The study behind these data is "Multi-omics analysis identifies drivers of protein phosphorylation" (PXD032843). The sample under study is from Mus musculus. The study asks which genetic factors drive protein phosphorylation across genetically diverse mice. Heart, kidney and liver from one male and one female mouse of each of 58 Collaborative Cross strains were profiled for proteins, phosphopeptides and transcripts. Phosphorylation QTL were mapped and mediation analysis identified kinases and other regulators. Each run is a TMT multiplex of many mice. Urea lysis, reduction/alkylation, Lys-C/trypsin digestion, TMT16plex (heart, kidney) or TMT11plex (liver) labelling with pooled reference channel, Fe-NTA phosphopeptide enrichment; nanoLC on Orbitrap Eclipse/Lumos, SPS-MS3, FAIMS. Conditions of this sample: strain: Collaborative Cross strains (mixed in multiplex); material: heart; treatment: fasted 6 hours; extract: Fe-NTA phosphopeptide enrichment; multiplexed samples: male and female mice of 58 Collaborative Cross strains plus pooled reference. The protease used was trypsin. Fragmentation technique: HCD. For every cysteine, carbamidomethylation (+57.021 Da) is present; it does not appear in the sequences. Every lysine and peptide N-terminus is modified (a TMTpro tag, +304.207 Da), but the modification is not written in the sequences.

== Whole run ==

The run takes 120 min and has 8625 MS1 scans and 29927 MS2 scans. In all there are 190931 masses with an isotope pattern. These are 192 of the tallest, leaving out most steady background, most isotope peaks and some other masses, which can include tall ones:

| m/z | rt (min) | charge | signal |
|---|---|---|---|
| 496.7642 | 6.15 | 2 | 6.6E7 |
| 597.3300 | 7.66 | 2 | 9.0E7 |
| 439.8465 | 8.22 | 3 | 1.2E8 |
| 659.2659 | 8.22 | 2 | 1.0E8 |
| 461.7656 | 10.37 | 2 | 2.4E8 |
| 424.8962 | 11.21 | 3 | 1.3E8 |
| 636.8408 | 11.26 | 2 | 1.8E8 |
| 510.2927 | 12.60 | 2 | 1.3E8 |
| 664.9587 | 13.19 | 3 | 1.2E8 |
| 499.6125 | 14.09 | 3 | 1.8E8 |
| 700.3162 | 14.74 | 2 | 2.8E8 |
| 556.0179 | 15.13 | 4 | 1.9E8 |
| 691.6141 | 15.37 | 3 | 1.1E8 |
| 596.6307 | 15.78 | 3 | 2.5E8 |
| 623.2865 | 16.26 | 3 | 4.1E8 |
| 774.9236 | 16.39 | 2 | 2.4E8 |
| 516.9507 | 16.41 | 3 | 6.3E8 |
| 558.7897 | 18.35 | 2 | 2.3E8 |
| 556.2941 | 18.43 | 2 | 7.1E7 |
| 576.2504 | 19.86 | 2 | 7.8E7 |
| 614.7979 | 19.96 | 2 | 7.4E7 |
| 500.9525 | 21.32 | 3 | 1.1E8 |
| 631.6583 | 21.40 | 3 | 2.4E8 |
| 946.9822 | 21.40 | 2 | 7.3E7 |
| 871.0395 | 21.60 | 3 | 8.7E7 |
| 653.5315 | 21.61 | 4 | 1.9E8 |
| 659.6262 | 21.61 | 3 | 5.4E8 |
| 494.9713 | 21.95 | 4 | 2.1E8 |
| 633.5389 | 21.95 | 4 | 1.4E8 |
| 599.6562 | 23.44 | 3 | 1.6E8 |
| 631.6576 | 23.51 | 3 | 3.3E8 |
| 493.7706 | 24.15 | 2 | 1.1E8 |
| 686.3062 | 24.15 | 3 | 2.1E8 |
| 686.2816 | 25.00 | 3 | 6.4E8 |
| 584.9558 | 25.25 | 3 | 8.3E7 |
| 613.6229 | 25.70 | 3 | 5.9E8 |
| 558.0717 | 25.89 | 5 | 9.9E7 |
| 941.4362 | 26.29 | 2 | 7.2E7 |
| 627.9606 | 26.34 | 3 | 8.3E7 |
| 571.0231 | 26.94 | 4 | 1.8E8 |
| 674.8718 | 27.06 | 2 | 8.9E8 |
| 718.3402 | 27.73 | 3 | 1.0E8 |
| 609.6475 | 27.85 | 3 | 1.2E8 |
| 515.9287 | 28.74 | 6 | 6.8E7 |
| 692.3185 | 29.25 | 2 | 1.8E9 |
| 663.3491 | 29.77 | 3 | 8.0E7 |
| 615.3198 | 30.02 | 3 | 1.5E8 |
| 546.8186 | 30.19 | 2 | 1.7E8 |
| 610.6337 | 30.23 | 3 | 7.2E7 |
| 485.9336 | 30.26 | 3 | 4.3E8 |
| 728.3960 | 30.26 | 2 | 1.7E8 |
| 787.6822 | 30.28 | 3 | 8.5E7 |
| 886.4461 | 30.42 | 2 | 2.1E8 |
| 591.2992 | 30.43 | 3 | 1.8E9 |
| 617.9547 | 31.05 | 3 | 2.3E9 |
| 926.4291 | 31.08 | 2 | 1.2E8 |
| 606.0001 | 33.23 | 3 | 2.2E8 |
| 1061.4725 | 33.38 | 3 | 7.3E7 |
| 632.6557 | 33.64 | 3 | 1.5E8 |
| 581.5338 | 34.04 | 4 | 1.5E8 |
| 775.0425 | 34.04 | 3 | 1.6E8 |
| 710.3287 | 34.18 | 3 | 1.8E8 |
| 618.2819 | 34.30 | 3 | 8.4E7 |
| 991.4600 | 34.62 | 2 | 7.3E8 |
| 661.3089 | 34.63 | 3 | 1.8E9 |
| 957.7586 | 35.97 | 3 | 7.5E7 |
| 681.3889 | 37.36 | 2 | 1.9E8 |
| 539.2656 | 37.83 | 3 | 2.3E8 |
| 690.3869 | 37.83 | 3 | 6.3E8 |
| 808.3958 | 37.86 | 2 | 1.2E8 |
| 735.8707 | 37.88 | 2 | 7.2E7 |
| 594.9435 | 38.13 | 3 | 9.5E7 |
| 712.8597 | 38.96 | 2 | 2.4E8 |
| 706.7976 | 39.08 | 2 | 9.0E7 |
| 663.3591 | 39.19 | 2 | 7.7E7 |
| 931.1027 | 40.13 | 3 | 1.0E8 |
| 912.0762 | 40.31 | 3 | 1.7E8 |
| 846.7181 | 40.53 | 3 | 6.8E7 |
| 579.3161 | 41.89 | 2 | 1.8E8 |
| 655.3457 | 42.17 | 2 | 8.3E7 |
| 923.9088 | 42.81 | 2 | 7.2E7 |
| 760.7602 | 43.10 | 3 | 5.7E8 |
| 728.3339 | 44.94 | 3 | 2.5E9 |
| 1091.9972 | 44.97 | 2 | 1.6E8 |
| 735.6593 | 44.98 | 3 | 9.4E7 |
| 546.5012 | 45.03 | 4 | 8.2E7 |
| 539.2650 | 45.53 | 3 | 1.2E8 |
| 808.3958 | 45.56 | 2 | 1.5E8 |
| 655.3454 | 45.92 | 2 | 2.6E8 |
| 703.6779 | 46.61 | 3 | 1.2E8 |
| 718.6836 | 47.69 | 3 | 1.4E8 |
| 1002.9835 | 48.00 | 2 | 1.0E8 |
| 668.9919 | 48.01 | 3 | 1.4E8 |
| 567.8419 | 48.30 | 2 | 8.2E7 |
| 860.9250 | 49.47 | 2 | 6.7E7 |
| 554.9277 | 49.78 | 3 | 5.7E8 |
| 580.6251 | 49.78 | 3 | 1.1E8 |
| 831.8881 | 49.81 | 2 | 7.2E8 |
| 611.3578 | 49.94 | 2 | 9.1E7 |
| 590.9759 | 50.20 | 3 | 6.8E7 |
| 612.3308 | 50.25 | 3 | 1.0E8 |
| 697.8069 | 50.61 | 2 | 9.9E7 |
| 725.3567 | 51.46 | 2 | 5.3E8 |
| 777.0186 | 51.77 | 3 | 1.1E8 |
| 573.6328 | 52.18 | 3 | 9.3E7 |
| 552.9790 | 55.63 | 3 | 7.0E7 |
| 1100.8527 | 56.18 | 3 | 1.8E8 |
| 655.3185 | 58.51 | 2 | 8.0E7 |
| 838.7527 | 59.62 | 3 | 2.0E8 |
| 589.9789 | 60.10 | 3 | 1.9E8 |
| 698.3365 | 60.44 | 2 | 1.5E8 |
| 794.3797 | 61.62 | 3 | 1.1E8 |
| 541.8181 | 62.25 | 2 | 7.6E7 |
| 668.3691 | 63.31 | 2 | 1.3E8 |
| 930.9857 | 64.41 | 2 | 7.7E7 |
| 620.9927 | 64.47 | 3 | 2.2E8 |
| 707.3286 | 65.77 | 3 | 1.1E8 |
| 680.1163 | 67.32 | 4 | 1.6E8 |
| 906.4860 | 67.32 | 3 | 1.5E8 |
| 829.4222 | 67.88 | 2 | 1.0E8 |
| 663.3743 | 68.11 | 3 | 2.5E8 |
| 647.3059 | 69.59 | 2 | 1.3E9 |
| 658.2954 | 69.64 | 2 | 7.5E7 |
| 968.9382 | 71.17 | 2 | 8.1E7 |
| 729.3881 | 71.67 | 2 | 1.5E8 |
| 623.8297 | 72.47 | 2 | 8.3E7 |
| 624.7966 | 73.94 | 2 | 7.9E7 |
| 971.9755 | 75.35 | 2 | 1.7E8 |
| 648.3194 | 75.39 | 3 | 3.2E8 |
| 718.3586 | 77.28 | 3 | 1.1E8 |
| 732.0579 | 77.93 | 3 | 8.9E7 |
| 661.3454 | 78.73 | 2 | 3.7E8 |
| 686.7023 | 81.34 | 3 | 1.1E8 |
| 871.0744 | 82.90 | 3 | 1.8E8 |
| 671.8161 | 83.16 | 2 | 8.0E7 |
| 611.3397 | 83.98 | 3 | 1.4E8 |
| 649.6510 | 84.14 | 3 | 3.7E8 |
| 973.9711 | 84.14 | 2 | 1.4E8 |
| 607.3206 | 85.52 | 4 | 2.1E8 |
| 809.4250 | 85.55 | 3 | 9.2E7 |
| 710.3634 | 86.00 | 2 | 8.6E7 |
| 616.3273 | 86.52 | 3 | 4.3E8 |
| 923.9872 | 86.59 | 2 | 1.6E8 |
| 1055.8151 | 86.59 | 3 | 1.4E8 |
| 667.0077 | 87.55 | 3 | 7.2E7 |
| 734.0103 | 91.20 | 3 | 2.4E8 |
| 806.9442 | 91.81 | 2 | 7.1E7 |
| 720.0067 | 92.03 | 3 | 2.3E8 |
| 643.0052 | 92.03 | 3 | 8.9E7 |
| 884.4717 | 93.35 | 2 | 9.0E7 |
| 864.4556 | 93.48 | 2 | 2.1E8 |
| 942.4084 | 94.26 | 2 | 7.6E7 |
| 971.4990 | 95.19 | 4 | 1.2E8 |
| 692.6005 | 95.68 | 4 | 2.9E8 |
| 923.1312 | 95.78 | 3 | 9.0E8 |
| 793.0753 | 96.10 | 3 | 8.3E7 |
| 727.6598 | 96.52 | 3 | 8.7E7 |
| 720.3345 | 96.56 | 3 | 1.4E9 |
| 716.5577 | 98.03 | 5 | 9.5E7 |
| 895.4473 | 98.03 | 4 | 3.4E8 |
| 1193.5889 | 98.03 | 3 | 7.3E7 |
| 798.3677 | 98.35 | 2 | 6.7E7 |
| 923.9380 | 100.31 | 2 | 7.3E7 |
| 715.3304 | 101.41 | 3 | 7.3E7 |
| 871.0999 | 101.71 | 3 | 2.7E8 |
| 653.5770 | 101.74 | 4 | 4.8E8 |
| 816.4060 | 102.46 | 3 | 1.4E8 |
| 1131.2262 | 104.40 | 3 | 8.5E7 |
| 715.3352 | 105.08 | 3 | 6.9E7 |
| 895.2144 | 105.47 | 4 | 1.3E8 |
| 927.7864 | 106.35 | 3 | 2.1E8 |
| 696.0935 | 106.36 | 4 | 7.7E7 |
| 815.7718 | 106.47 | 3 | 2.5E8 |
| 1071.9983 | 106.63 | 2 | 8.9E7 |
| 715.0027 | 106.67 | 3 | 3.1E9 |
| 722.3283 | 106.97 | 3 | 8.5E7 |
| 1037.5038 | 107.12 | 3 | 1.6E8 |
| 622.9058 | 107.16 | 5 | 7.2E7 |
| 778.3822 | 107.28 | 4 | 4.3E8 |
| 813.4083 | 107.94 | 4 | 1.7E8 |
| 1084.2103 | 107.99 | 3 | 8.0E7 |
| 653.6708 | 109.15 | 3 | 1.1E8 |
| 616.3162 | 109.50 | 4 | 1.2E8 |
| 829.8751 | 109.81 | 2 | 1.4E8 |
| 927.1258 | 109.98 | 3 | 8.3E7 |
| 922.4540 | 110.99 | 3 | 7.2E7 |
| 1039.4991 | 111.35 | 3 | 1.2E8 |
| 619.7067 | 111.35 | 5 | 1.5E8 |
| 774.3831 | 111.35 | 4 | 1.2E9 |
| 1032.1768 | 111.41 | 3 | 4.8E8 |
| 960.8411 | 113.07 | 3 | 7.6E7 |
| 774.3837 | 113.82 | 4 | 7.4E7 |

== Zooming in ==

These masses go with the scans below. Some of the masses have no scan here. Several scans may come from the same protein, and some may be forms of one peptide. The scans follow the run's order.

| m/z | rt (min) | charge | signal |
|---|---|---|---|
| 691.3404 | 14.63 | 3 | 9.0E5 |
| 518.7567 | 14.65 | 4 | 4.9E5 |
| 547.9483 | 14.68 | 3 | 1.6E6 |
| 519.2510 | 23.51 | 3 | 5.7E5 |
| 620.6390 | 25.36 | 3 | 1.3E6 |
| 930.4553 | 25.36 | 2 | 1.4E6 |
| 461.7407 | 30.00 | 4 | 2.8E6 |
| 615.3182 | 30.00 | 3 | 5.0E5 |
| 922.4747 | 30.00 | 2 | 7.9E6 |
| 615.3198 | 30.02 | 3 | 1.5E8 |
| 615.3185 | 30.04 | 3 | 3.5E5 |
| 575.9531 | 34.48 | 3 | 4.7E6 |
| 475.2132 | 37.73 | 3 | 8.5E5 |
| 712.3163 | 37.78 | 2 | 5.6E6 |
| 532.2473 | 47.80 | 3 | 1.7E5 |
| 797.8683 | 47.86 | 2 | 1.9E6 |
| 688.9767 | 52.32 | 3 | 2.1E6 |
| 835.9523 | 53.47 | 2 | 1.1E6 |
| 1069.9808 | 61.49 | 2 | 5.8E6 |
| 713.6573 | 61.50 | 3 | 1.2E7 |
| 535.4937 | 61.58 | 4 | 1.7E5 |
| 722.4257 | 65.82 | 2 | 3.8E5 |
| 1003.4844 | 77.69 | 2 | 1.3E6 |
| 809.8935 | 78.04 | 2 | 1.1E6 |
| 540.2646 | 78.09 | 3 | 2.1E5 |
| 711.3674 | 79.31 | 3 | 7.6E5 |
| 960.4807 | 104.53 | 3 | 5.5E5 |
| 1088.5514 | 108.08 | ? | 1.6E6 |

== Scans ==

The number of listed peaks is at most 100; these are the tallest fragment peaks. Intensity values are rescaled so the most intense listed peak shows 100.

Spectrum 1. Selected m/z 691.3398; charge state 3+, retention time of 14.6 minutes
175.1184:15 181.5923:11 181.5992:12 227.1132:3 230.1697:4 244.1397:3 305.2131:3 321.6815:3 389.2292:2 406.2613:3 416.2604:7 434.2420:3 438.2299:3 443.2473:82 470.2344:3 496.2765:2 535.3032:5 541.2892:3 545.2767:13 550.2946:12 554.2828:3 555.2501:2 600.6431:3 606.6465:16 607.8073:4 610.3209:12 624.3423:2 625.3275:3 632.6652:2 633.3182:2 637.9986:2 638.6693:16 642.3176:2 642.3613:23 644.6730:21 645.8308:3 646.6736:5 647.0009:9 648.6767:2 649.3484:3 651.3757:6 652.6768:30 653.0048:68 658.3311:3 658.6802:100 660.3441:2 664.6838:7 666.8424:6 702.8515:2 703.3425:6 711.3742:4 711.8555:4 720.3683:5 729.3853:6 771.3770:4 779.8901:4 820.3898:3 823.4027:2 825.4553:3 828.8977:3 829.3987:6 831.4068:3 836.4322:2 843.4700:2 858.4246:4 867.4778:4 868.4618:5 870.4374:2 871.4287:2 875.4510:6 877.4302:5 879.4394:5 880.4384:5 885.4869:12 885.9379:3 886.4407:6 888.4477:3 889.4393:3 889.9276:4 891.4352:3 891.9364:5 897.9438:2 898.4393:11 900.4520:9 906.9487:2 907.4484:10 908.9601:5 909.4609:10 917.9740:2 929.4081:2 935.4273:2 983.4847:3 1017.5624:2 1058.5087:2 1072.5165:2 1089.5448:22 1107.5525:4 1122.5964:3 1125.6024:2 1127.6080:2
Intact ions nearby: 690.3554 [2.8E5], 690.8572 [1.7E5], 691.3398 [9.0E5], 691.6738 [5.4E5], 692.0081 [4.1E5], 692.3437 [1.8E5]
Match: TES(ph)RDVDSRPEIQR (very strong, 99%)
Protein: CKLF-like MARVEL transmembrane domain-containing protein 4 (Cmtm4, Q8CJ61)
What each peak is:
  175.1184 y1
  244.1397 int. SR
  305.2131 tag ion
  321.6815 y5++
  406.2613 b1
  416.2604 y3
  434.2420 y7-H2O++
  438.2299 b5-H3PO4++
  443.2473 y7++
  470.2344 int. SRPE
  535.3032 b2
  541.2892 y9-H2O++
  545.2767 b7-H3PO4++
  550.2946 y9++
  607.8073 y10++
  624.3423 y5-H2O
  625.3275 y5-NH3
  642.3613 y5
  658.6802 parent-H3PO4+++
  666.8424 b9-H3PO4++
  720.3683 y12-H3PO4++
  779.8901 b11-H3PO4++
  836.4322 b12-H3PO4++
  867.4778 y7-H2O
  868.4618 y7-NH3
  875.4510 b5-H3PO4
  885.4869 y7
  983.4847 y8-NH3
  1089.5448 b7-H3PO4

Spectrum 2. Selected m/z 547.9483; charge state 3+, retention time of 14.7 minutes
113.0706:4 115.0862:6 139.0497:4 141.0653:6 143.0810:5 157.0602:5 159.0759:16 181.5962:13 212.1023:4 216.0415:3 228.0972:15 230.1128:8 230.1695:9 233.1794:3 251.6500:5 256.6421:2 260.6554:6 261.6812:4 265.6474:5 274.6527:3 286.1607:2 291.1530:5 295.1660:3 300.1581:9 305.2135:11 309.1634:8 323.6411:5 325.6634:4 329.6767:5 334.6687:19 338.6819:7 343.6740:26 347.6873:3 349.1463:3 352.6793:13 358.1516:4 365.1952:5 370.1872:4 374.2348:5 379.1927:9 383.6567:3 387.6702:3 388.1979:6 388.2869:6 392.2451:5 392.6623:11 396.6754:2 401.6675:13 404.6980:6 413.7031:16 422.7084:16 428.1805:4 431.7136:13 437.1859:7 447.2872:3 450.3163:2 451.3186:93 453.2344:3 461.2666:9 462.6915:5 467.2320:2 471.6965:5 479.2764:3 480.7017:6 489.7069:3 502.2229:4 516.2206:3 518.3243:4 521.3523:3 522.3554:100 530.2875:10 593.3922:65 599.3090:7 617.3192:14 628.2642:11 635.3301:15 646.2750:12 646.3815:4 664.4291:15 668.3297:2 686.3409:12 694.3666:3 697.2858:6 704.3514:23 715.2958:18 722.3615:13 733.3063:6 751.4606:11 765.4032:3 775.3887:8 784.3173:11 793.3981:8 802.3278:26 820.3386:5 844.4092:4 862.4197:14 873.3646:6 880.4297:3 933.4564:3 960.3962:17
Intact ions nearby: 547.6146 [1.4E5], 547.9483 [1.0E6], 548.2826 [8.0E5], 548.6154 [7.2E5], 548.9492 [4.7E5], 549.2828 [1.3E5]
Match: SS(ph)SSSASAAAK (weak, 50%) / SSS(ph)SSASAAAK (weak, 40%) / S(ph)SSSSASAAAK (very weak, 5%)
Protein: Hydroxyacyl-coenzyme A dehydrogenase, mitochondrial (Hadh, Q61425)
What each peak is for the leading candidate:
  115.0862 int. AA-CO
  141.0653 int. SA-H2O
  143.0810 int. AA
  159.0759 int. SA
  212.1023 int. ASA-H2O
  230.1128 int. ASA
  261.6812 y2++
  305.2135 tag ion
  392.2451 b1
  451.3186 y1
  461.2666 b2-H3PO4
  522.3554 y2
  593.3922 y3
  628.2642 b3-H2O
  635.3301 b4-H3PO4
  646.2750 b3
  664.4291 y4
  715.2958 b4-H2O
  722.3615 b5-H3PO4
  733.3063 b4
  751.4606 y5
  793.3981 b6-H3PO4
  802.3278 b5-H2O
  820.3386 b5
  873.3646 b6-H2O
  880.4297 b7-H3PO4
  960.3962 b7-H2O

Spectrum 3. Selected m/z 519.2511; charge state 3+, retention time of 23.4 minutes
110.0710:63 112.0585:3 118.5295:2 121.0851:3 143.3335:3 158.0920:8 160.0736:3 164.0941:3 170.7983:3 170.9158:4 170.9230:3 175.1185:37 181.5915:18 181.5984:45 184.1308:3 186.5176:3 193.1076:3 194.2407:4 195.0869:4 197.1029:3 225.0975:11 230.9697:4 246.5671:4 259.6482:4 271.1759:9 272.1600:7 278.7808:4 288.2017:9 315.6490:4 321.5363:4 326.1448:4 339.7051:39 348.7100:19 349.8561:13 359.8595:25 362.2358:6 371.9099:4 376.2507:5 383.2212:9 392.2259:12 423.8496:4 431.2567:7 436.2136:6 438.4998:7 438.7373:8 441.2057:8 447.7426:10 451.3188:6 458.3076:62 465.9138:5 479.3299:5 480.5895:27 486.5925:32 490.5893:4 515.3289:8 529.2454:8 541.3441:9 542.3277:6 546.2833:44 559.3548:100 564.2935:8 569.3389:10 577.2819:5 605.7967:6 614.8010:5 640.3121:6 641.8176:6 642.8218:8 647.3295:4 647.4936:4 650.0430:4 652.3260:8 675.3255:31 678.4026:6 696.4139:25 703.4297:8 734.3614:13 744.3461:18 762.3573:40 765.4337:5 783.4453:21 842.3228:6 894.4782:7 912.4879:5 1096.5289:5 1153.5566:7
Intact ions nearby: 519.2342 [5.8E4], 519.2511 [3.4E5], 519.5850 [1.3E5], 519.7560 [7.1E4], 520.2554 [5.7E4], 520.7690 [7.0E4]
Match: GS(ph)DESHTGILR (very strong, 99%)
Protein: Methionine-R-sulfoxide reductase B2, mitochondrial (Msrb2, Q78J03)
What each peak is:
  110.0710 Imm-H
  158.0920 y1-NH3
  175.1185 y1
  197.1029 int. SH-CO
  225.0975 int. SH
  271.1759 y2-NH3
  272.1600 int. TGI
  288.2017 y2
  326.1448 int. SHT
  339.7051 y6-H2O++
  348.7100 y6++
  362.2358 b1
  383.2212 y7-H2O++
  392.2259 y7++
  431.2567 b2-H3PO4
  447.7426 y8-H2O++
  458.3076 y4
  486.5925 parent-H3PO4+++
  529.2454 b8-H3PO4++
  541.3441 y5-H2O
  542.3277 y5-NH3
  546.2833 b3-H3PO4
  559.3548 y5
  675.3255 b4-H3PO4
  678.4026 y6-H2O
  696.4139 y6
  762.3573 b5-H3PO4
  765.4337 y7-H2O
  783.4453 y7
  842.3228 b5-H2O
  894.4782 y8-H2O
  912.4879 y8
  1096.5289 y10-H3PO4

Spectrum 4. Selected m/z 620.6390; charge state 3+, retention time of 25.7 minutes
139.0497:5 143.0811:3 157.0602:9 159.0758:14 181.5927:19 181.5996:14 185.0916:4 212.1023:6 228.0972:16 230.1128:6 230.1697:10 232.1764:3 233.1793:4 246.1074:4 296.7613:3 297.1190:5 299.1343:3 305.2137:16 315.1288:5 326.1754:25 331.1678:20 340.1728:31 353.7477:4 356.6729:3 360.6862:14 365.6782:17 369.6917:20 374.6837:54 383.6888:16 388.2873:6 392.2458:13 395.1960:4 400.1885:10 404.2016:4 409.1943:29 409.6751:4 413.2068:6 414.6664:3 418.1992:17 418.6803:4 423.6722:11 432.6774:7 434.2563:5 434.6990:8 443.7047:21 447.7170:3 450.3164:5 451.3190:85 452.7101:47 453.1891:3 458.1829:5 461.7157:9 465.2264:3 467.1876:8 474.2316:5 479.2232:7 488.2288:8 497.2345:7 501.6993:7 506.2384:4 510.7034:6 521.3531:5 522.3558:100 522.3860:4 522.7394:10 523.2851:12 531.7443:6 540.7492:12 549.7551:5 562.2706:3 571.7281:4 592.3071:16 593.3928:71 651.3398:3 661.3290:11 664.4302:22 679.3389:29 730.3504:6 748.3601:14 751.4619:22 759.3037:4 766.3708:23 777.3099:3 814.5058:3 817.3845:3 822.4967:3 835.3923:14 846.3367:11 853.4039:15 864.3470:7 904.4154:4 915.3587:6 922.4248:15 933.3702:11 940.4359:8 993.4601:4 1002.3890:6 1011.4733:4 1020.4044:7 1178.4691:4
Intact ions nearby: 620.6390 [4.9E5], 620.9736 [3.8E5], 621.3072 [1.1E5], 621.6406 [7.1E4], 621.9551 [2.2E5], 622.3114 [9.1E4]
Match: SMS(ph)SSSSASAAAK (strong, 90%) / SMSS(ph)SSSASAAAK (very weak, 10%)
Protein: Hydroxyacyl-coenzyme A dehydrogenase, mitochondrial (Hadh, Q61425)
What each peak is for the leading candidate:
  212.1023 int. ASA-H2O
  228.0972 int. SSA-H2O
  230.1128 int. ASA
  246.1074 int. SSA
  305.2137 tag ion
  392.2458 b1
  451.3190 y1
  522.3558 y2
  523.2851 b2
  592.3071 b3-H3PO4
  593.3928 y3
  664.4302 y4
  679.3389 b4-H3PO4
  751.4619 y5
  759.3037 b4-H2O
  766.3708 b5-H3PO4
  777.3099 b4
  822.4967 y6
  846.3367 b5-H2O
  853.4039 b6-H3PO4
  864.3470 b5
  933.3702 b6-H2O
  940.4359 b7-H3PO4
  1011.4733 b8-H3PO4
  1020.4044 b7-H2O
  1178.4691 b9-H2O

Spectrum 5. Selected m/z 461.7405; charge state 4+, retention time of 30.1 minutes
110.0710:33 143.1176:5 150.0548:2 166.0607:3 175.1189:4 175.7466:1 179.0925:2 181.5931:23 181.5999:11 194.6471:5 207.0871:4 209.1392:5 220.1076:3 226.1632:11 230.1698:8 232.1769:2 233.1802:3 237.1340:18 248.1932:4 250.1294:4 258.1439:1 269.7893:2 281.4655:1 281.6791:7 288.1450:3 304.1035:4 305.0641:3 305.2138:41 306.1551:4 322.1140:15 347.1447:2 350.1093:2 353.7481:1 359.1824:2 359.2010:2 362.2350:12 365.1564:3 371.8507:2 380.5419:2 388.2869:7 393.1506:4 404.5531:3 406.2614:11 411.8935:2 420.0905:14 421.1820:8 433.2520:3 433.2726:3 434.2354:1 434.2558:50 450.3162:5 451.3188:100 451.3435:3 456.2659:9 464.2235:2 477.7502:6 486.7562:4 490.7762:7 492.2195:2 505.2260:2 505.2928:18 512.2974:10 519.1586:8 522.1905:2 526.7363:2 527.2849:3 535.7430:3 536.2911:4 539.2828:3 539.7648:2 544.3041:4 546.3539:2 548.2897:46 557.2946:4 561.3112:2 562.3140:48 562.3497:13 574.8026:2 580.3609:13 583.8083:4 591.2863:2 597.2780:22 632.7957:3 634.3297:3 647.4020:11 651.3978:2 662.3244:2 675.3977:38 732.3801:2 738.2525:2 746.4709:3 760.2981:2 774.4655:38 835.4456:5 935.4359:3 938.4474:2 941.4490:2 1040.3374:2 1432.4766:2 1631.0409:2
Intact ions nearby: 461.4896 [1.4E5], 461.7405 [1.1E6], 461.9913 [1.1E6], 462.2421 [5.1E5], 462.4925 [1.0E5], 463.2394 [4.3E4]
Match: EAGIVHS(ph)DAEK (very strong, 99%)
Protein: Pinin (Pnn, O35691)
What each peak is:
  110.0710 Imm-H
  209.1392 int. VH-CO
  226.1632 y1++
  237.1340 int. VH
  281.6791 y2-H2O++
  305.0641 int. HS(ph)
  305.2138 tag ion
  406.2614 a1
  420.0905 int. HS(ph)D
  434.2558 b1
  451.3188 y1
  456.2659 b6++
  486.7562 y6-H3PO4++
  490.7762 b7-H3PO4++
  505.2928 b2
  519.1586 int. VHS(ph)D
  526.7363 y6-H2O++
  535.7430 y6++
  536.2911 y7-H3PO4++
  539.7648 b7++
  544.3041 b3-H2O
  548.2897 b8-H3PO4++
  562.3140 b3
  562.3497 y2-H2O
  580.3609 y2
  583.8083 b9-H3PO4++
  597.2780 b8++
  632.7957 b9++
  647.4020 a4
  651.3978 y3
  675.3977 b4
  746.4709 a5
  774.4655 b5
  835.4456 y5-H3PO4

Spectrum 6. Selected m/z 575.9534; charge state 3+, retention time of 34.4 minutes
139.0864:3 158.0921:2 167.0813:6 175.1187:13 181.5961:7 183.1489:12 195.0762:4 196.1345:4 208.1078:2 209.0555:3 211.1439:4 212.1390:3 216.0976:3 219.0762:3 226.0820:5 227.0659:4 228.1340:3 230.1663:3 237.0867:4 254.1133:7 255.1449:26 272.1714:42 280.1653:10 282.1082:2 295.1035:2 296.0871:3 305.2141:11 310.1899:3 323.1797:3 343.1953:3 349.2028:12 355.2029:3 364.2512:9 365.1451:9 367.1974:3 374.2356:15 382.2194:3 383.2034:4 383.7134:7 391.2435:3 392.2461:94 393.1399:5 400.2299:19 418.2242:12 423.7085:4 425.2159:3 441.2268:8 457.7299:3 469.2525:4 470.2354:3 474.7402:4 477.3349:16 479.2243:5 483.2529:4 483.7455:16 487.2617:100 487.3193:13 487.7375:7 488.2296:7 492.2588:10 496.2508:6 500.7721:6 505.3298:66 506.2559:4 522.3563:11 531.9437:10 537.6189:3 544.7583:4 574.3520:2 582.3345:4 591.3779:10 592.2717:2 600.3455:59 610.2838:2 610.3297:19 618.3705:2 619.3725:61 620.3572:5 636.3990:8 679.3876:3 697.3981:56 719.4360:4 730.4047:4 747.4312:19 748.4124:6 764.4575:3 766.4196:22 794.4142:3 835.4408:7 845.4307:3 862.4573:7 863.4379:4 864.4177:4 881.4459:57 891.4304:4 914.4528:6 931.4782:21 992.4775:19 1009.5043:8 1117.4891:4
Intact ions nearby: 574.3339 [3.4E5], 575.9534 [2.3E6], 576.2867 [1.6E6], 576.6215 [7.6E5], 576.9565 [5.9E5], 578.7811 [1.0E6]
Match: unassigned

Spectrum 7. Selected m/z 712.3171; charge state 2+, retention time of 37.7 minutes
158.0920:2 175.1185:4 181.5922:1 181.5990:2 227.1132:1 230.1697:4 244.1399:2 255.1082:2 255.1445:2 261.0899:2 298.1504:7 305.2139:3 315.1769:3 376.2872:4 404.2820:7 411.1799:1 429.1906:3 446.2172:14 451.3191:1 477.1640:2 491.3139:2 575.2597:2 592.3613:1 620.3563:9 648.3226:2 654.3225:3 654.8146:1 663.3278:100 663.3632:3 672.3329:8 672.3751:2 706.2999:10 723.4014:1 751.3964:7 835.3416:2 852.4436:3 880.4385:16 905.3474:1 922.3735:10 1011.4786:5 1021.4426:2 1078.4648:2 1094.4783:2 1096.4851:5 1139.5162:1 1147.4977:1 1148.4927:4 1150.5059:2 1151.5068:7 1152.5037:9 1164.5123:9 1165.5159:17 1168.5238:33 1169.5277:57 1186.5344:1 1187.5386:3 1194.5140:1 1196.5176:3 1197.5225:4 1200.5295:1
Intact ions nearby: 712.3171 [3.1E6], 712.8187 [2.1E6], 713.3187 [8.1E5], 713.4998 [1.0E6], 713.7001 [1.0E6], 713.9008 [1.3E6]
Match: VSEMEMAS(ph)R (very strong, 99%)
Protein: Fibulin-2 (Fbln2, P37889)
What each peak is:
  158.0920 y1-NH3
  175.1185 y1
  244.1399 y2-H3PO4
  261.0899 int. EM
  305.2139 tag ion
  315.1769 y3-H3PO4
  376.2872 a1
  404.2820 b1
  446.2172 y4-H3PO4
  477.1640 int. SEME
  491.3139 b2
  575.2597 y5-H3PO4
  592.3613 a3
  620.3563 b3
  663.3278 parent-H3PO4++
  706.2999 y6-H3PO4
  723.4014 a4
  751.3964 b4
  835.3416 y7-H3PO4
  852.4436 a5
  880.4385 b5
  922.3735 y8-H3PO4
  1011.4786 b6

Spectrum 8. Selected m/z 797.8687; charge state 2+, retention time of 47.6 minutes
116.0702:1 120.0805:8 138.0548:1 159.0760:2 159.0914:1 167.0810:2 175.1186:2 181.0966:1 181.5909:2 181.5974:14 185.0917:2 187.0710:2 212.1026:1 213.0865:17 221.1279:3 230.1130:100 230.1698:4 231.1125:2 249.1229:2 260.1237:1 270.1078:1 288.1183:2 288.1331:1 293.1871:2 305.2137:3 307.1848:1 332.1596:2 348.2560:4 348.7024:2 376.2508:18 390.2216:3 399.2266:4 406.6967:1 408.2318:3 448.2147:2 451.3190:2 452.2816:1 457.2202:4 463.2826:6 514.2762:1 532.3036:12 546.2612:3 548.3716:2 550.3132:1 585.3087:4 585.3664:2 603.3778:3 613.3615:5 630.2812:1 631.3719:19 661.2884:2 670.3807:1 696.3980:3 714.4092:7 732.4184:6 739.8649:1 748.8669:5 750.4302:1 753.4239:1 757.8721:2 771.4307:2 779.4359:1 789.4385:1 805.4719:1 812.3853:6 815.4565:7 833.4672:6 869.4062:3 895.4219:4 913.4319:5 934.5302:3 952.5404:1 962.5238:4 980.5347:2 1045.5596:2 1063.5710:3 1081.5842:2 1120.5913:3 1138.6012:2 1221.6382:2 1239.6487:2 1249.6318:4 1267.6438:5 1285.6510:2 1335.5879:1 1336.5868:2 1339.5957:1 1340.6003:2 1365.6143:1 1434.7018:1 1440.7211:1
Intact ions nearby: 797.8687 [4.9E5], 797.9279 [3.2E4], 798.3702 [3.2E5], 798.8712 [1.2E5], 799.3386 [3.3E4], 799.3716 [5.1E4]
Match: ASS(ph)VTTFTGEPN (strong, 90%)
Protein: Cysteine-rich protein 2 (Crip2, Q9DCT8)
What each peak is:
  120.0805 Imm-F
  159.0760 int. TG
  187.0710 int. GE
  212.1026 y2-H2O
  213.0865 y2-NH3
  221.1279 int. TF-CO
  230.1130 y2
  231.1125 int. TF-H2O
  249.1229 int. TF
  270.1078 int. TGE-H2O
  288.1183 int. TGE
  305.2137 tag ion
  348.2560 a1
  376.2508 b1
  463.2826 b2
  532.3036 b3-H3PO4
  630.2812 b3
  631.3719 b4-H3PO4
  732.4184 b5-H3PO4
  812.3853 b5-H2O
  833.4672 b6-H3PO4
  913.4319 b6-H2O
  980.5347 b7-H3PO4
  1081.5842 b8-H3PO4
  1138.6012 b9-H3PO4
  1267.6438 b10-H3PO4
  1365.6143 b10

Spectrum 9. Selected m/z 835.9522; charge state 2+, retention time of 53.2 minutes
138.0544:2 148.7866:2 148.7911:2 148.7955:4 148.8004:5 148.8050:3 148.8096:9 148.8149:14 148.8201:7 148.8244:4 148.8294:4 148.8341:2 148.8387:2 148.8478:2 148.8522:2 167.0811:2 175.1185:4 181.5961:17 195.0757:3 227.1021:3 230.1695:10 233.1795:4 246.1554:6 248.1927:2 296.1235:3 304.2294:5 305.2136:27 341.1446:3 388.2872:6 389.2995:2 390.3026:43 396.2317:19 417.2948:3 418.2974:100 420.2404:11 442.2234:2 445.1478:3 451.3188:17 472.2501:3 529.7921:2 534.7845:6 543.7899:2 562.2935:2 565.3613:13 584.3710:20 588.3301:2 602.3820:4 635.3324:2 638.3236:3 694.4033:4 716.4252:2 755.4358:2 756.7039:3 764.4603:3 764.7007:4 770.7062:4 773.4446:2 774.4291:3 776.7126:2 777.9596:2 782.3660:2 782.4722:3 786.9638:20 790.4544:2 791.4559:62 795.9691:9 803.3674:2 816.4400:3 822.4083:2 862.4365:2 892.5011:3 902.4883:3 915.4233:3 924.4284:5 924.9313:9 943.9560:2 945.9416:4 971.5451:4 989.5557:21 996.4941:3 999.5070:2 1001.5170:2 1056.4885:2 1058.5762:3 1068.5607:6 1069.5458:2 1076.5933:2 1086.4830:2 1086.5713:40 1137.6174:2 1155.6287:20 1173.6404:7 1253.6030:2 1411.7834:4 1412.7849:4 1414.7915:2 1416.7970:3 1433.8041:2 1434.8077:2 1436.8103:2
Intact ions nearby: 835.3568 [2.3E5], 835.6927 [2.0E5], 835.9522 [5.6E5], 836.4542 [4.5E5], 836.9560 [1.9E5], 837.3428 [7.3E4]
Match: LPS(ph)PTPENK (very strong, 99%)
Protein: Disabled homolog 2-interacting protein (Dab2ip, Q3UHC7)
What each peak is:
  227.1021 int. PE
  305.2136 tag ion
  341.1446 int. PEN
  390.3026 a1
  396.2317 y4++
  418.2974 b1
  451.3188 y1
  529.7921 y7-H3PO4++
  565.3613 y2
  584.3710 b3-H3PO4
  694.4033 y3
  773.4446 y4-H2O
  774.4291 y4-NH3
  782.4722 b5-H3PO4
  786.9638 parent-H3PO4++
  791.4559 y4
  862.4365 b5-H2O
  892.5011 y5
  971.5451 y6-H2O
  989.5557 y6
  1058.5762 y7-H3PO4
  1155.6287 y8-H3PO4
  1253.6030 y8

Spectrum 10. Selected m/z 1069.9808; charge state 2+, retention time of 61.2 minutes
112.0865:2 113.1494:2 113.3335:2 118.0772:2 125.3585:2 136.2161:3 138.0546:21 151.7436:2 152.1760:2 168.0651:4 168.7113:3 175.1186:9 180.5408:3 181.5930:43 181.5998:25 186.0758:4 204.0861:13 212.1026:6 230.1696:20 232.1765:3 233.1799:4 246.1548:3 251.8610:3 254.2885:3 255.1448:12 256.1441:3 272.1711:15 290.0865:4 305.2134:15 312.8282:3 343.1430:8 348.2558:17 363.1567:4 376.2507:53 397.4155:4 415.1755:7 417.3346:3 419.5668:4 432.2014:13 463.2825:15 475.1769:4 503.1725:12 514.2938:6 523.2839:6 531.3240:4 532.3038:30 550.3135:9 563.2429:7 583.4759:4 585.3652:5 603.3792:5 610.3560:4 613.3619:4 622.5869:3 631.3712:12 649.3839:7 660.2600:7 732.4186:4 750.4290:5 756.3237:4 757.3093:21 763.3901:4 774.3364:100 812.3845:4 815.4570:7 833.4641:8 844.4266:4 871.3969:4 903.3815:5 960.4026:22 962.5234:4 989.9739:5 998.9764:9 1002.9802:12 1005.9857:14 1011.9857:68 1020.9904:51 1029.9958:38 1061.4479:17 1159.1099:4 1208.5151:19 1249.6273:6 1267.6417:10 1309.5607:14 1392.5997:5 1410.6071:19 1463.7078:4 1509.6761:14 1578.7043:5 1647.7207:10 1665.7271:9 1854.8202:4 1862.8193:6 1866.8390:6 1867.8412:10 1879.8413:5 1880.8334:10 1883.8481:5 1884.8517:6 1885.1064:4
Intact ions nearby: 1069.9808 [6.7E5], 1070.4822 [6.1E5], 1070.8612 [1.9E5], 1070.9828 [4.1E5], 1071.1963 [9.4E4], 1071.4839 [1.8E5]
Against scan 8, the neutral mass is about 544.22 Da heavier. Recurring here: that scan's b1 and b2. Moved by the same mass: scan 8's y2 to 774.3364 (y6 here).
Match: ASS(ph)VTTFTGEPNMCPR (strong, 85%) / ASSVT(ph)TFTGEPNMCPR (very weak, 10%)
Protein: Cysteine-rich protein 2 (Crip2, Q9DCT8)
What each peak is for the leading candidate:
  112.0865 Imm-R-NH3
  175.1186 y1
  212.1026 int. PN
  255.1448 y2-NH3
  272.1711 y2
  305.2134 tag ion
  343.1430 int. PNM
  348.2558 a1
  376.2507 b1
  415.1755 y3-NH3
  432.2014 y3
  463.2825 b2
  503.1725 int. PNMC
  532.3038 b3-H3PO4
  563.2429 y4
  631.3712 b4-H3PO4
  660.2600 y5-NH3
  732.4186 b5-H3PO4
  757.3093 y6-NH3
  774.3364 y6
  812.3845 b5-H2O
  833.4641 b6-H3PO4
  903.3815 y7
  960.4026 y8
  1020.9904 parent-H3PO4++
  1061.4479 y9
  1208.5151 y10
  1267.6417 b10-H3PO4
  1309.5607 y11
  1392.5997 y12-H2O
  1410.6071 y12
  1509.6761 y13
  1578.7043 y14-H3PO4
  1665.7271 y15-H3PO4

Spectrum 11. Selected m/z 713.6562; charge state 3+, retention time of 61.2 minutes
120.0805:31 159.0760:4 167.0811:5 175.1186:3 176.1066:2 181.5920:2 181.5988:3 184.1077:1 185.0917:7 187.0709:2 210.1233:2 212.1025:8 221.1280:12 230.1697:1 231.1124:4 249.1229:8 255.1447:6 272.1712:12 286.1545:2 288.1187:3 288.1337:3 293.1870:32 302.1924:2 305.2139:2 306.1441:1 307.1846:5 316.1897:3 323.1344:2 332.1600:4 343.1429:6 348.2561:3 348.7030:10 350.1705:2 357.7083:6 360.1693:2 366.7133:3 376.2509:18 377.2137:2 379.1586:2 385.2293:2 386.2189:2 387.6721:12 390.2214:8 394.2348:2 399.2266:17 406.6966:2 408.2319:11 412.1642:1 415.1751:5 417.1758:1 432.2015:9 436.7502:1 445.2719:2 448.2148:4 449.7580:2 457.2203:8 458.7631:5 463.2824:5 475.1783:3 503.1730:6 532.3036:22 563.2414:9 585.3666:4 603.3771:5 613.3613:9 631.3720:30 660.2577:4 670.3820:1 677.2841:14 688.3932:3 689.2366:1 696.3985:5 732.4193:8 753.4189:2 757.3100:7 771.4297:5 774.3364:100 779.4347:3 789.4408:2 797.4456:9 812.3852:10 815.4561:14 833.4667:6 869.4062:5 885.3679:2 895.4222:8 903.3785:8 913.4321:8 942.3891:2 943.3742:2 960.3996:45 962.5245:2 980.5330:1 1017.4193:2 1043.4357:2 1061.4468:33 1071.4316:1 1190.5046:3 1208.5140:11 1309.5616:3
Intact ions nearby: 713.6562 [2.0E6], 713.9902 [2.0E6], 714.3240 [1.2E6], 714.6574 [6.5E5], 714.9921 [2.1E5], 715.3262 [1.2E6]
Same neutral mass as scan 10, in a different charge state and at about the same time. The peaks in common include that scan's y3, y4, y6, y7, y8, y9, y10 and y11.
Match: ASS(ph)VTTFTGEPNMCPR (very strong, 98%)
Protein: Cysteine-rich protein 2 (Crip2, Q9DCT8)
What each peak is:
  120.0805 Imm-F
  159.0760 int. TG
  175.1186 y1
  184.1077 int. PN-CO
  187.0709 int. GE
  212.1025 int. PN
  221.1280 int. TF-CO
  231.1124 int. TF-H2O
  249.1229 int. TF
  255.1447 y2-NH3
  272.1712 y2
  288.1187 int. TGE
  288.1337 int. FTG-H2O
  305.2139 tag ion
  306.1441 int. FTG
  332.1600 int. TTF-H2O
  343.1429 int. PNM
  348.2561 a1
  350.1705 int. TTF
  376.2509 b1
  379.1586 y6-NH3++
  387.6721 y6++
  415.1751 y3-NH3
  432.2015 y3
  445.2719 b2-H2O
  463.2824 b2
  503.1730 int. PNMC
  532.3036 b3-H3PO4
  563.2414 y4
  631.3720 b4-H3PO4
  660.2577 y5-NH3
  677.2841 y5
  732.4193 b5-H3PO4
  757.3100 y6-NH3
  774.3364 y6
  812.3852 b5-H2O
  833.4667 b6-H3PO4
  885.3679 y7-H2O
  903.3785 y7
  913.4321 b6-H2O
  942.3891 y8-H2O
  943.3742 y8-NH3
  960.3996 y8
  980.5330 b7-H3PO4
  1043.4357 y9-H2O
  1061.4468 y9
  1190.5046 y10-H2O
  1208.5140 y10
  1309.5616 y11

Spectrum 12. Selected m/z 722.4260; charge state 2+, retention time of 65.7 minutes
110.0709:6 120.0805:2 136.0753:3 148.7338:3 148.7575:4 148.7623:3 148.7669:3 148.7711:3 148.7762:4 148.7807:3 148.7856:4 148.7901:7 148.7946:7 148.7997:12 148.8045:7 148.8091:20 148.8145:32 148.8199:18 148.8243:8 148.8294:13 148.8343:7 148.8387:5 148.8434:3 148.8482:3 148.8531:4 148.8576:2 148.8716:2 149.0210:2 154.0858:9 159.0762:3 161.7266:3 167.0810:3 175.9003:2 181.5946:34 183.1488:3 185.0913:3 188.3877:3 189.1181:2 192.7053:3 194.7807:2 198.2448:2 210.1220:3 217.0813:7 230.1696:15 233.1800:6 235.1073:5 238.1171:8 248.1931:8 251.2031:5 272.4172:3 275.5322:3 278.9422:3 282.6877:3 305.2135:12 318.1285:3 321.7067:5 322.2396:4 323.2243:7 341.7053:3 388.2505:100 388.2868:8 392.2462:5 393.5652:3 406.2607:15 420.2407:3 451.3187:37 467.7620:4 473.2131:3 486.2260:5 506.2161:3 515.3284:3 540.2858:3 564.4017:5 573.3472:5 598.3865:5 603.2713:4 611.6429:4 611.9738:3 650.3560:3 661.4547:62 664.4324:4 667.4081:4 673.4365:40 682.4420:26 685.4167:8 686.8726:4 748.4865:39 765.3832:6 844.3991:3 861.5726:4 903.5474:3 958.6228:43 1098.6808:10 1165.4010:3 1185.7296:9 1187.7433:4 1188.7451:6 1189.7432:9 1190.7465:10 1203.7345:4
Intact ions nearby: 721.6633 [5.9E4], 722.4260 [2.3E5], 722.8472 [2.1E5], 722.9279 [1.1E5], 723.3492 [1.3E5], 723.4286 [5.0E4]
Match: T(ph)PISPLK (very strong, 99%)
Protein: Ribosomal protein S6 kinase beta-2 (Rps6kb2, Q9Z1M4)
What each peak is:
  305.2135 tag ion
  451.3187 y1
  486.2260 b1
  564.4017 y2
  598.3865 b3-H3PO4
  661.4547 y3
  673.4365 parent-H3PO4++
  685.4167 b4-H3PO4
  748.4865 y4
  765.3832 b4-H2O
  861.5726 y5
  958.6228 y6

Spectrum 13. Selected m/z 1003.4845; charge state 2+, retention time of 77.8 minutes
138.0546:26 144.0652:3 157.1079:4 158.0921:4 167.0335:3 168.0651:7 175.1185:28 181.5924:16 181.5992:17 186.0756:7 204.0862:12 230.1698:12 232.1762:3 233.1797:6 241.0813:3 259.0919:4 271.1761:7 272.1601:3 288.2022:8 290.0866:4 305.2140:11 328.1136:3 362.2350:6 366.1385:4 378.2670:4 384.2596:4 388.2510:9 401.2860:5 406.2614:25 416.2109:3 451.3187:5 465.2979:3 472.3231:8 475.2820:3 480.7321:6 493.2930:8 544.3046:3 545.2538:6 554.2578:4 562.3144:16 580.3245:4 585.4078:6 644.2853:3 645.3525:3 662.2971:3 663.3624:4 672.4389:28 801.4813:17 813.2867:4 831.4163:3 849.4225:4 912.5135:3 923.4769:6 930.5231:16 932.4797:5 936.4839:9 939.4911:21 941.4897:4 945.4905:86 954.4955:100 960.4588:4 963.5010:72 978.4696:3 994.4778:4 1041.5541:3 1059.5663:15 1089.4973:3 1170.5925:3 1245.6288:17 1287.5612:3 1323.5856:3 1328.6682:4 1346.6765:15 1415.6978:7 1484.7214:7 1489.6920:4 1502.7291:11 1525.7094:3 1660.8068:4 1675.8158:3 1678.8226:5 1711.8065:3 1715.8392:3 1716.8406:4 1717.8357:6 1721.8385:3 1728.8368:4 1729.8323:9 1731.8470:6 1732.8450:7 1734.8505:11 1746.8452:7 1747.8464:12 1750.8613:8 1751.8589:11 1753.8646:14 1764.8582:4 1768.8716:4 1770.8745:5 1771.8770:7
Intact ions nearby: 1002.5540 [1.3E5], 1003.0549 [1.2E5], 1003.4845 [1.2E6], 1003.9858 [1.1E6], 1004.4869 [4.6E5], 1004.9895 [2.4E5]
Match: TSS(ph)TGEEEESLAILR (weak, 50%) / TSST(ph)GEEEESLAILR (weak, 50%)
Protein: Guanine nucleotide exchange factor DBS (Mcf2l, Q64096)
What each peak is for the leading candidate:
  157.1079 y1-H2O
  158.0921 y1-NH3
  175.1185 y1
  241.0813 int. EE-H2O
  259.0919 int. EE
  271.1761 y2-NH3
  272.1601 int. SLA
  288.2022 y2
  305.2140 tag ion
  378.2670 a1
  384.2596 y3-NH3
  401.2860 y3
  406.2614 b1
  465.2979 a2
  472.3231 y4
  475.2820 b2-H2O
  493.2930 b2
  562.3144 b3-H3PO4
  585.4078 y5
  663.3624 b4-H3PO4
  672.4389 y6
  801.4813 y7
  849.4225 b6-H3PO4
  912.5135 y8-H2O
  930.5231 y8
  954.4955 parent-H3PO4++
  978.4696 b7-H3PO4
  994.4778 parent-H2O++
  1041.5541 y9-H2O
  1059.5663 y9
  1170.5925 y10-H2O
  1245.6288 y11
  1323.5856 b10-H3PO4
  1328.6682 y12-H2O
  1346.6765 y12
  1415.6978 y13-H3PO4
  1502.7291 y14-H3PO4

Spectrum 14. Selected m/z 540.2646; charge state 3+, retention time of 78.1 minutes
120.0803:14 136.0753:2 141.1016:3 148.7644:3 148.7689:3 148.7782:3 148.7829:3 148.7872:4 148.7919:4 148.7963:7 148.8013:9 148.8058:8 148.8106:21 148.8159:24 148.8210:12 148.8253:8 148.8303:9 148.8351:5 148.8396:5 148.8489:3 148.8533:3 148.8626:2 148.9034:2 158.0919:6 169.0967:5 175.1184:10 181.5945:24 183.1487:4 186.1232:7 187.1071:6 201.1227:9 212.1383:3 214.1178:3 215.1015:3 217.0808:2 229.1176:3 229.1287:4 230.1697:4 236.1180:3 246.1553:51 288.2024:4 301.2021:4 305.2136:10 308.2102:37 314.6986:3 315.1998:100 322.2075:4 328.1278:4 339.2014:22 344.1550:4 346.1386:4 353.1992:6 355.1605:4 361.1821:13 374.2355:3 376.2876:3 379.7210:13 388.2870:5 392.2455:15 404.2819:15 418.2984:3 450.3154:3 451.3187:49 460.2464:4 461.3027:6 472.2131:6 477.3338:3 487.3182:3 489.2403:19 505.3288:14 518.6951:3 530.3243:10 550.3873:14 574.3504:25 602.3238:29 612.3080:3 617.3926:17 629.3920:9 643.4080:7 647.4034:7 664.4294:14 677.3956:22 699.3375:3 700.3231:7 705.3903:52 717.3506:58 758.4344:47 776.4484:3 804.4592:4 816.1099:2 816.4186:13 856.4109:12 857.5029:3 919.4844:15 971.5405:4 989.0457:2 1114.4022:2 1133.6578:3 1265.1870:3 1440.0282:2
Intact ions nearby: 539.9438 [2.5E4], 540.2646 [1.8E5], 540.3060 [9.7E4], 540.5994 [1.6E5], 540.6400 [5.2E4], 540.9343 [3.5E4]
Match: SLS(ph)MVDLQDAR (very strong, 99%)
Protein: Disabled homolog 2-interacting protein (Dab2ip, Q3UHC7)
What each peak is:
  158.0919 y1-NH3
  175.1184 y1
  229.1287 y2-NH3
  236.1180 y4-H2O++
  246.1553 y2
  305.2136 tag ion
  344.1550 y3-NH3
  361.1821 y3
  392.2455 b1
  472.2131 y4-NH3
  477.3338 a2
  487.3182 b2-H2O
  489.2403 y4
  505.3288 b2
  574.3504 b3-H3PO4
  602.3238 y5
  699.3375 y6-H2O
  700.3231 y6-NH3
  705.3903 b4-H3PO4
  717.3506 y6
  804.4592 b5-H3PO4
  816.4186 y7
  919.4844 b6-H3PO4

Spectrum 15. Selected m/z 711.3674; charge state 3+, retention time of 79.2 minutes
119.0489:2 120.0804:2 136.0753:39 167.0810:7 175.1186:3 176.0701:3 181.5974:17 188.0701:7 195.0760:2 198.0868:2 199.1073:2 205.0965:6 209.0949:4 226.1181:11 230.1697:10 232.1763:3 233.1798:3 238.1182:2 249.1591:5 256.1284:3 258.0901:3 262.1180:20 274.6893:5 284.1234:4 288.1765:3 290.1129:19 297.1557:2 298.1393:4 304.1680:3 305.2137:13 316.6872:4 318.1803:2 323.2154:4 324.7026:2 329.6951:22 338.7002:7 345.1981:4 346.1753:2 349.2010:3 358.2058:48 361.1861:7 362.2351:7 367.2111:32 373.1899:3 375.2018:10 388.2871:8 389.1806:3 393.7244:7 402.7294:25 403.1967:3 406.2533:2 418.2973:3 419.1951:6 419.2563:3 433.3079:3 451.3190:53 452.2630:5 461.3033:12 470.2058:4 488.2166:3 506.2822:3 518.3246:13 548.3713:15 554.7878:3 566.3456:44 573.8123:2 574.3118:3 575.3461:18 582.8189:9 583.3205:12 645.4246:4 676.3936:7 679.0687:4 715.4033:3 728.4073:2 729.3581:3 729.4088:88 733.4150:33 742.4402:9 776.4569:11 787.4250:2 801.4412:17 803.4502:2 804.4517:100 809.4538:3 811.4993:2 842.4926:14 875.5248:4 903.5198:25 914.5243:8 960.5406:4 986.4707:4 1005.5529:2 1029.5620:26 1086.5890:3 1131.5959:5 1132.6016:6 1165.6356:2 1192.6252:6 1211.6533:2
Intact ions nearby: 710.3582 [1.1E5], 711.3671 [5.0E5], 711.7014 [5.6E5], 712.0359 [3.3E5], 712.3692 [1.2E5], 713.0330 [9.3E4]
Match: GVNTGAVGS(ph)YIYDK (very strong, 99%)
Protein: Cysteine-rich protein 2 (Crip2, Q9DCT8)
What each peak is:
  136.0753 Imm-Y
  305.2137 tag ion
  362.2351 b1
  433.3079 a2
  451.3190 y1
  461.3033 b2
  566.3456 y2
  575.3461 b3
  676.3936 b4
  715.4033 b5-H2O
  729.4088 y3
  733.4150 b5
  776.4569 a6
  787.4250 b6-NH3
  804.4517 b6
  842.4926 y4
  875.5248 a7
  903.5198 b7
  960.5406 b8
  1005.5529 y5
  1029.5620 b9-H3PO4
  1131.5959 y7-H3PO4
  1132.6016 y7-H3PO4 M+1
  1192.6252 b10-H3PO4

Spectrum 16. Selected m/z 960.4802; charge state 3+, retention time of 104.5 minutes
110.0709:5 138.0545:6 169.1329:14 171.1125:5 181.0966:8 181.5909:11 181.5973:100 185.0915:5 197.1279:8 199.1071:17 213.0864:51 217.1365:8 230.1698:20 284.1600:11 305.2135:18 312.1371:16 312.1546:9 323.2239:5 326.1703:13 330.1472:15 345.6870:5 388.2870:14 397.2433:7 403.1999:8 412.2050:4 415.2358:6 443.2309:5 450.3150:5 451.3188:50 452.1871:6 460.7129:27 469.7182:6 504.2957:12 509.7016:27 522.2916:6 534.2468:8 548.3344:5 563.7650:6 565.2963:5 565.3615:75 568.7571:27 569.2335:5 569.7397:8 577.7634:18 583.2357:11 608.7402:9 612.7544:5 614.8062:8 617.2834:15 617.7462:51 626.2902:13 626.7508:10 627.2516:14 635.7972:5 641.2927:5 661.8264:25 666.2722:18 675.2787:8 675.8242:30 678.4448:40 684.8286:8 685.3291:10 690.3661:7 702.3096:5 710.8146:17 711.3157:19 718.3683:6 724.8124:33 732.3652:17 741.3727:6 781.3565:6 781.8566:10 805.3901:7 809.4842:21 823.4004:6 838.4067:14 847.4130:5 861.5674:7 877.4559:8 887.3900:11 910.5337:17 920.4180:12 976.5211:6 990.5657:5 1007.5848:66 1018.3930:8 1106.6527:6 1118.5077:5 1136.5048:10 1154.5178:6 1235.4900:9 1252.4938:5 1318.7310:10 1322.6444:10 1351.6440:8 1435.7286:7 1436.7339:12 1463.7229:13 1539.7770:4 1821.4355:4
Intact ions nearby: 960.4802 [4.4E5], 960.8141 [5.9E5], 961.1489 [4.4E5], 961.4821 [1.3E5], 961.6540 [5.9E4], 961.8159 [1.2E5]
Match: RCS(ph)DDFSPVLPDVPTMINK (very strong, 99%)
Protein: Zinc finger FYVE domain-containing protein 16 (Zfyve16, Q80U44)
What each peak is:
  169.1329 int. PV-CO
  171.1125 int. PT-CO
  181.0966 int. PT-H2O
  185.0915 int. SP
  197.1279 int. PV
  199.1071 int. PT
  213.0864 int. PD
  284.1600 int. SPV
  305.2135 tag ion
  312.1371 int. PTM-H2O
  312.1546 int. PDV
  326.1703 int. LPD
  330.1472 int. PTM
  345.6870 b3-H3PO4++
  397.2433 int. SPVL
  403.1999 b4-H3PO4++
  443.2309 int. PTMI
  451.3188 y1
  452.1871 b4++
  460.7129 b5-H3PO4++
  504.2957 y6++
  509.7016 b5++
  522.2916 int. PVLPD
  534.2468 b6-H3PO4++
  548.3344 y2-NH3
  565.3615 y2
  577.7634 b7-H3PO4++
  583.2357 b6++
  617.7462 b7-H2O++
  626.2902 b8-H3PO4++
  626.7508 b7++
  627.2516 b7++ M+1
  641.2927 int. PDVPTM
  666.2722 b8-H2O++
  675.2787 b8++
  675.8242 b9-H3PO4++
  678.4448 y3
  690.3661 b3-H3PO4
  724.8124 b9++
  732.3652 b10-H3PO4++
  781.3565 b10++
  781.8566 b10++ M+1
  805.3901 b4-H3PO4
  809.4842 y4
  838.4067 b12-H3PO4++
  887.3900 b12++
  910.5337 y5
  920.4180 b5-H3PO4
  990.5657 y6-NH3
  1007.5848 y6
  1018.3930 b5
  1106.6527 y7
  1154.5178 b7-H3PO4
  1252.4938 b7
  1318.7310 y9
  1463.7229 b10-H3PO4

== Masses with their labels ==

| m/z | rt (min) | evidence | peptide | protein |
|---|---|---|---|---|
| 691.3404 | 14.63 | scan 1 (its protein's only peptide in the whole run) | TES(ph)RDVDSRPEIQR | Cmtm4 (rests on one peptide) |
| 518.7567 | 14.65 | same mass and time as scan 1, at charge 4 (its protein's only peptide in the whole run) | TES(ph)RDVDSRPEIQR | Cmtm4 (rests on one peptide) |
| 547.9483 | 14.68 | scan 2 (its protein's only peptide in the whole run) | SS(ph)SSSASAAAK (site uncertain) | Hadh (rests on one peptide) |
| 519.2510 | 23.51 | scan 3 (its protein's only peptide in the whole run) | GS(ph)DESHTGILR | Msrb2 (rests on one peptide) |
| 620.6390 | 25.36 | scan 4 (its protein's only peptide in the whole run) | SMS(ph)SSSSASAAAK (site uncertain) | Hadh (rests on one peptide) |
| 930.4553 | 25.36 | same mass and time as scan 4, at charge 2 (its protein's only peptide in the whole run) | SMS(ph)SSSSASAAAK (site uncertain) | Hadh (rests on one peptide) |
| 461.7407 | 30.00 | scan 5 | EAGIVHS(ph)DAEK | Pnn |
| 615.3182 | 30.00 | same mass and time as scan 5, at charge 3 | EAGIVHS(ph)DAEK | Pnn |
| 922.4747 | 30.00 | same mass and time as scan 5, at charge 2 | EAGIVHS(ph)DAEK | Pnn |
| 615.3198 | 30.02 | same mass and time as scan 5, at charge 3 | EAGIVHS(ph)DAEK | Pnn |
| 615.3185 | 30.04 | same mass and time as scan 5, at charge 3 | EAGIVHS(ph)DAEK | Pnn |
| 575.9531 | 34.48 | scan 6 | unknown | - |
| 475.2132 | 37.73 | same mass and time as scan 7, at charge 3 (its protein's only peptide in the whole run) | VSEMEMAS(ph)R | Fbln2 (rests on one peptide) |
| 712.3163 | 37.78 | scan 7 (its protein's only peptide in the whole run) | VSEMEMAS(ph)R | Fbln2 (rests on one peptide) |
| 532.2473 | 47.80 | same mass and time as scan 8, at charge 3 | ASS(ph)VTTFTGEPN | Crip2 |
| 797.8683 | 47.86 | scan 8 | ASS(ph)VTTFTGEPN | Crip2 |
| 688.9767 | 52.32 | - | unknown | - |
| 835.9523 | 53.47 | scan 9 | LPS(ph)PTPENK | Dab2ip |
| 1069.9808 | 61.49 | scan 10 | ASS(ph)VTTFTGEPNMCPR (site uncertain) | Crip2 |
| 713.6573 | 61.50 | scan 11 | ASS(ph)VTTFTGEPNMCPR | Crip2 |
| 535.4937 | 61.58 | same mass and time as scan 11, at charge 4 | ASS(ph)VTTFTGEPNMCPR | Crip2 |
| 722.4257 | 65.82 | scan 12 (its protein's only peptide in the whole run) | T(ph)PISPLK | Rps6kb2 (rests on one peptide) |
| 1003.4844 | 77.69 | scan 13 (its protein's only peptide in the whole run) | TSS(ph)TGEEEESLAILR (site uncertain) | Mcf2l (rests on one peptide) |
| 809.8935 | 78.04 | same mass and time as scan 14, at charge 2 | SLS(ph)MVDLQDAR | Dab2ip |
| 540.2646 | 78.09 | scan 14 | SLS(ph)MVDLQDAR | Dab2ip |
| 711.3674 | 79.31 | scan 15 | GVNTGAVGS(ph)YIYDK | Crip2 |
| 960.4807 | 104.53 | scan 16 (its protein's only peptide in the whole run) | RCS(ph)DDFSPVLPDVPTMINK | Zfyve16 (rests on one peptide) |
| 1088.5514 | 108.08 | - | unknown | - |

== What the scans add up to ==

- Scans 2 and 4: 2 peptides of Hydroxyacyl-coenzyme A dehydrogenase, mitochondrial (Hadh, Q61425). These scans cover residues 11-23 of its 314 residues.
- Scans 8, 10, 11 and 15: 3 peptides of Cysteine-rich protein 2 (Crip2, Q9DCT8). These scans cover residues 113-128 and 187-200 of its 208 residues.
- Scans 9 and 14: 2 peptides of Disabled homolog 2-interacting protein (Dab2ip, Q3UHC7). These scans cover residues 700-708 and 745-755 of its 1189 residues.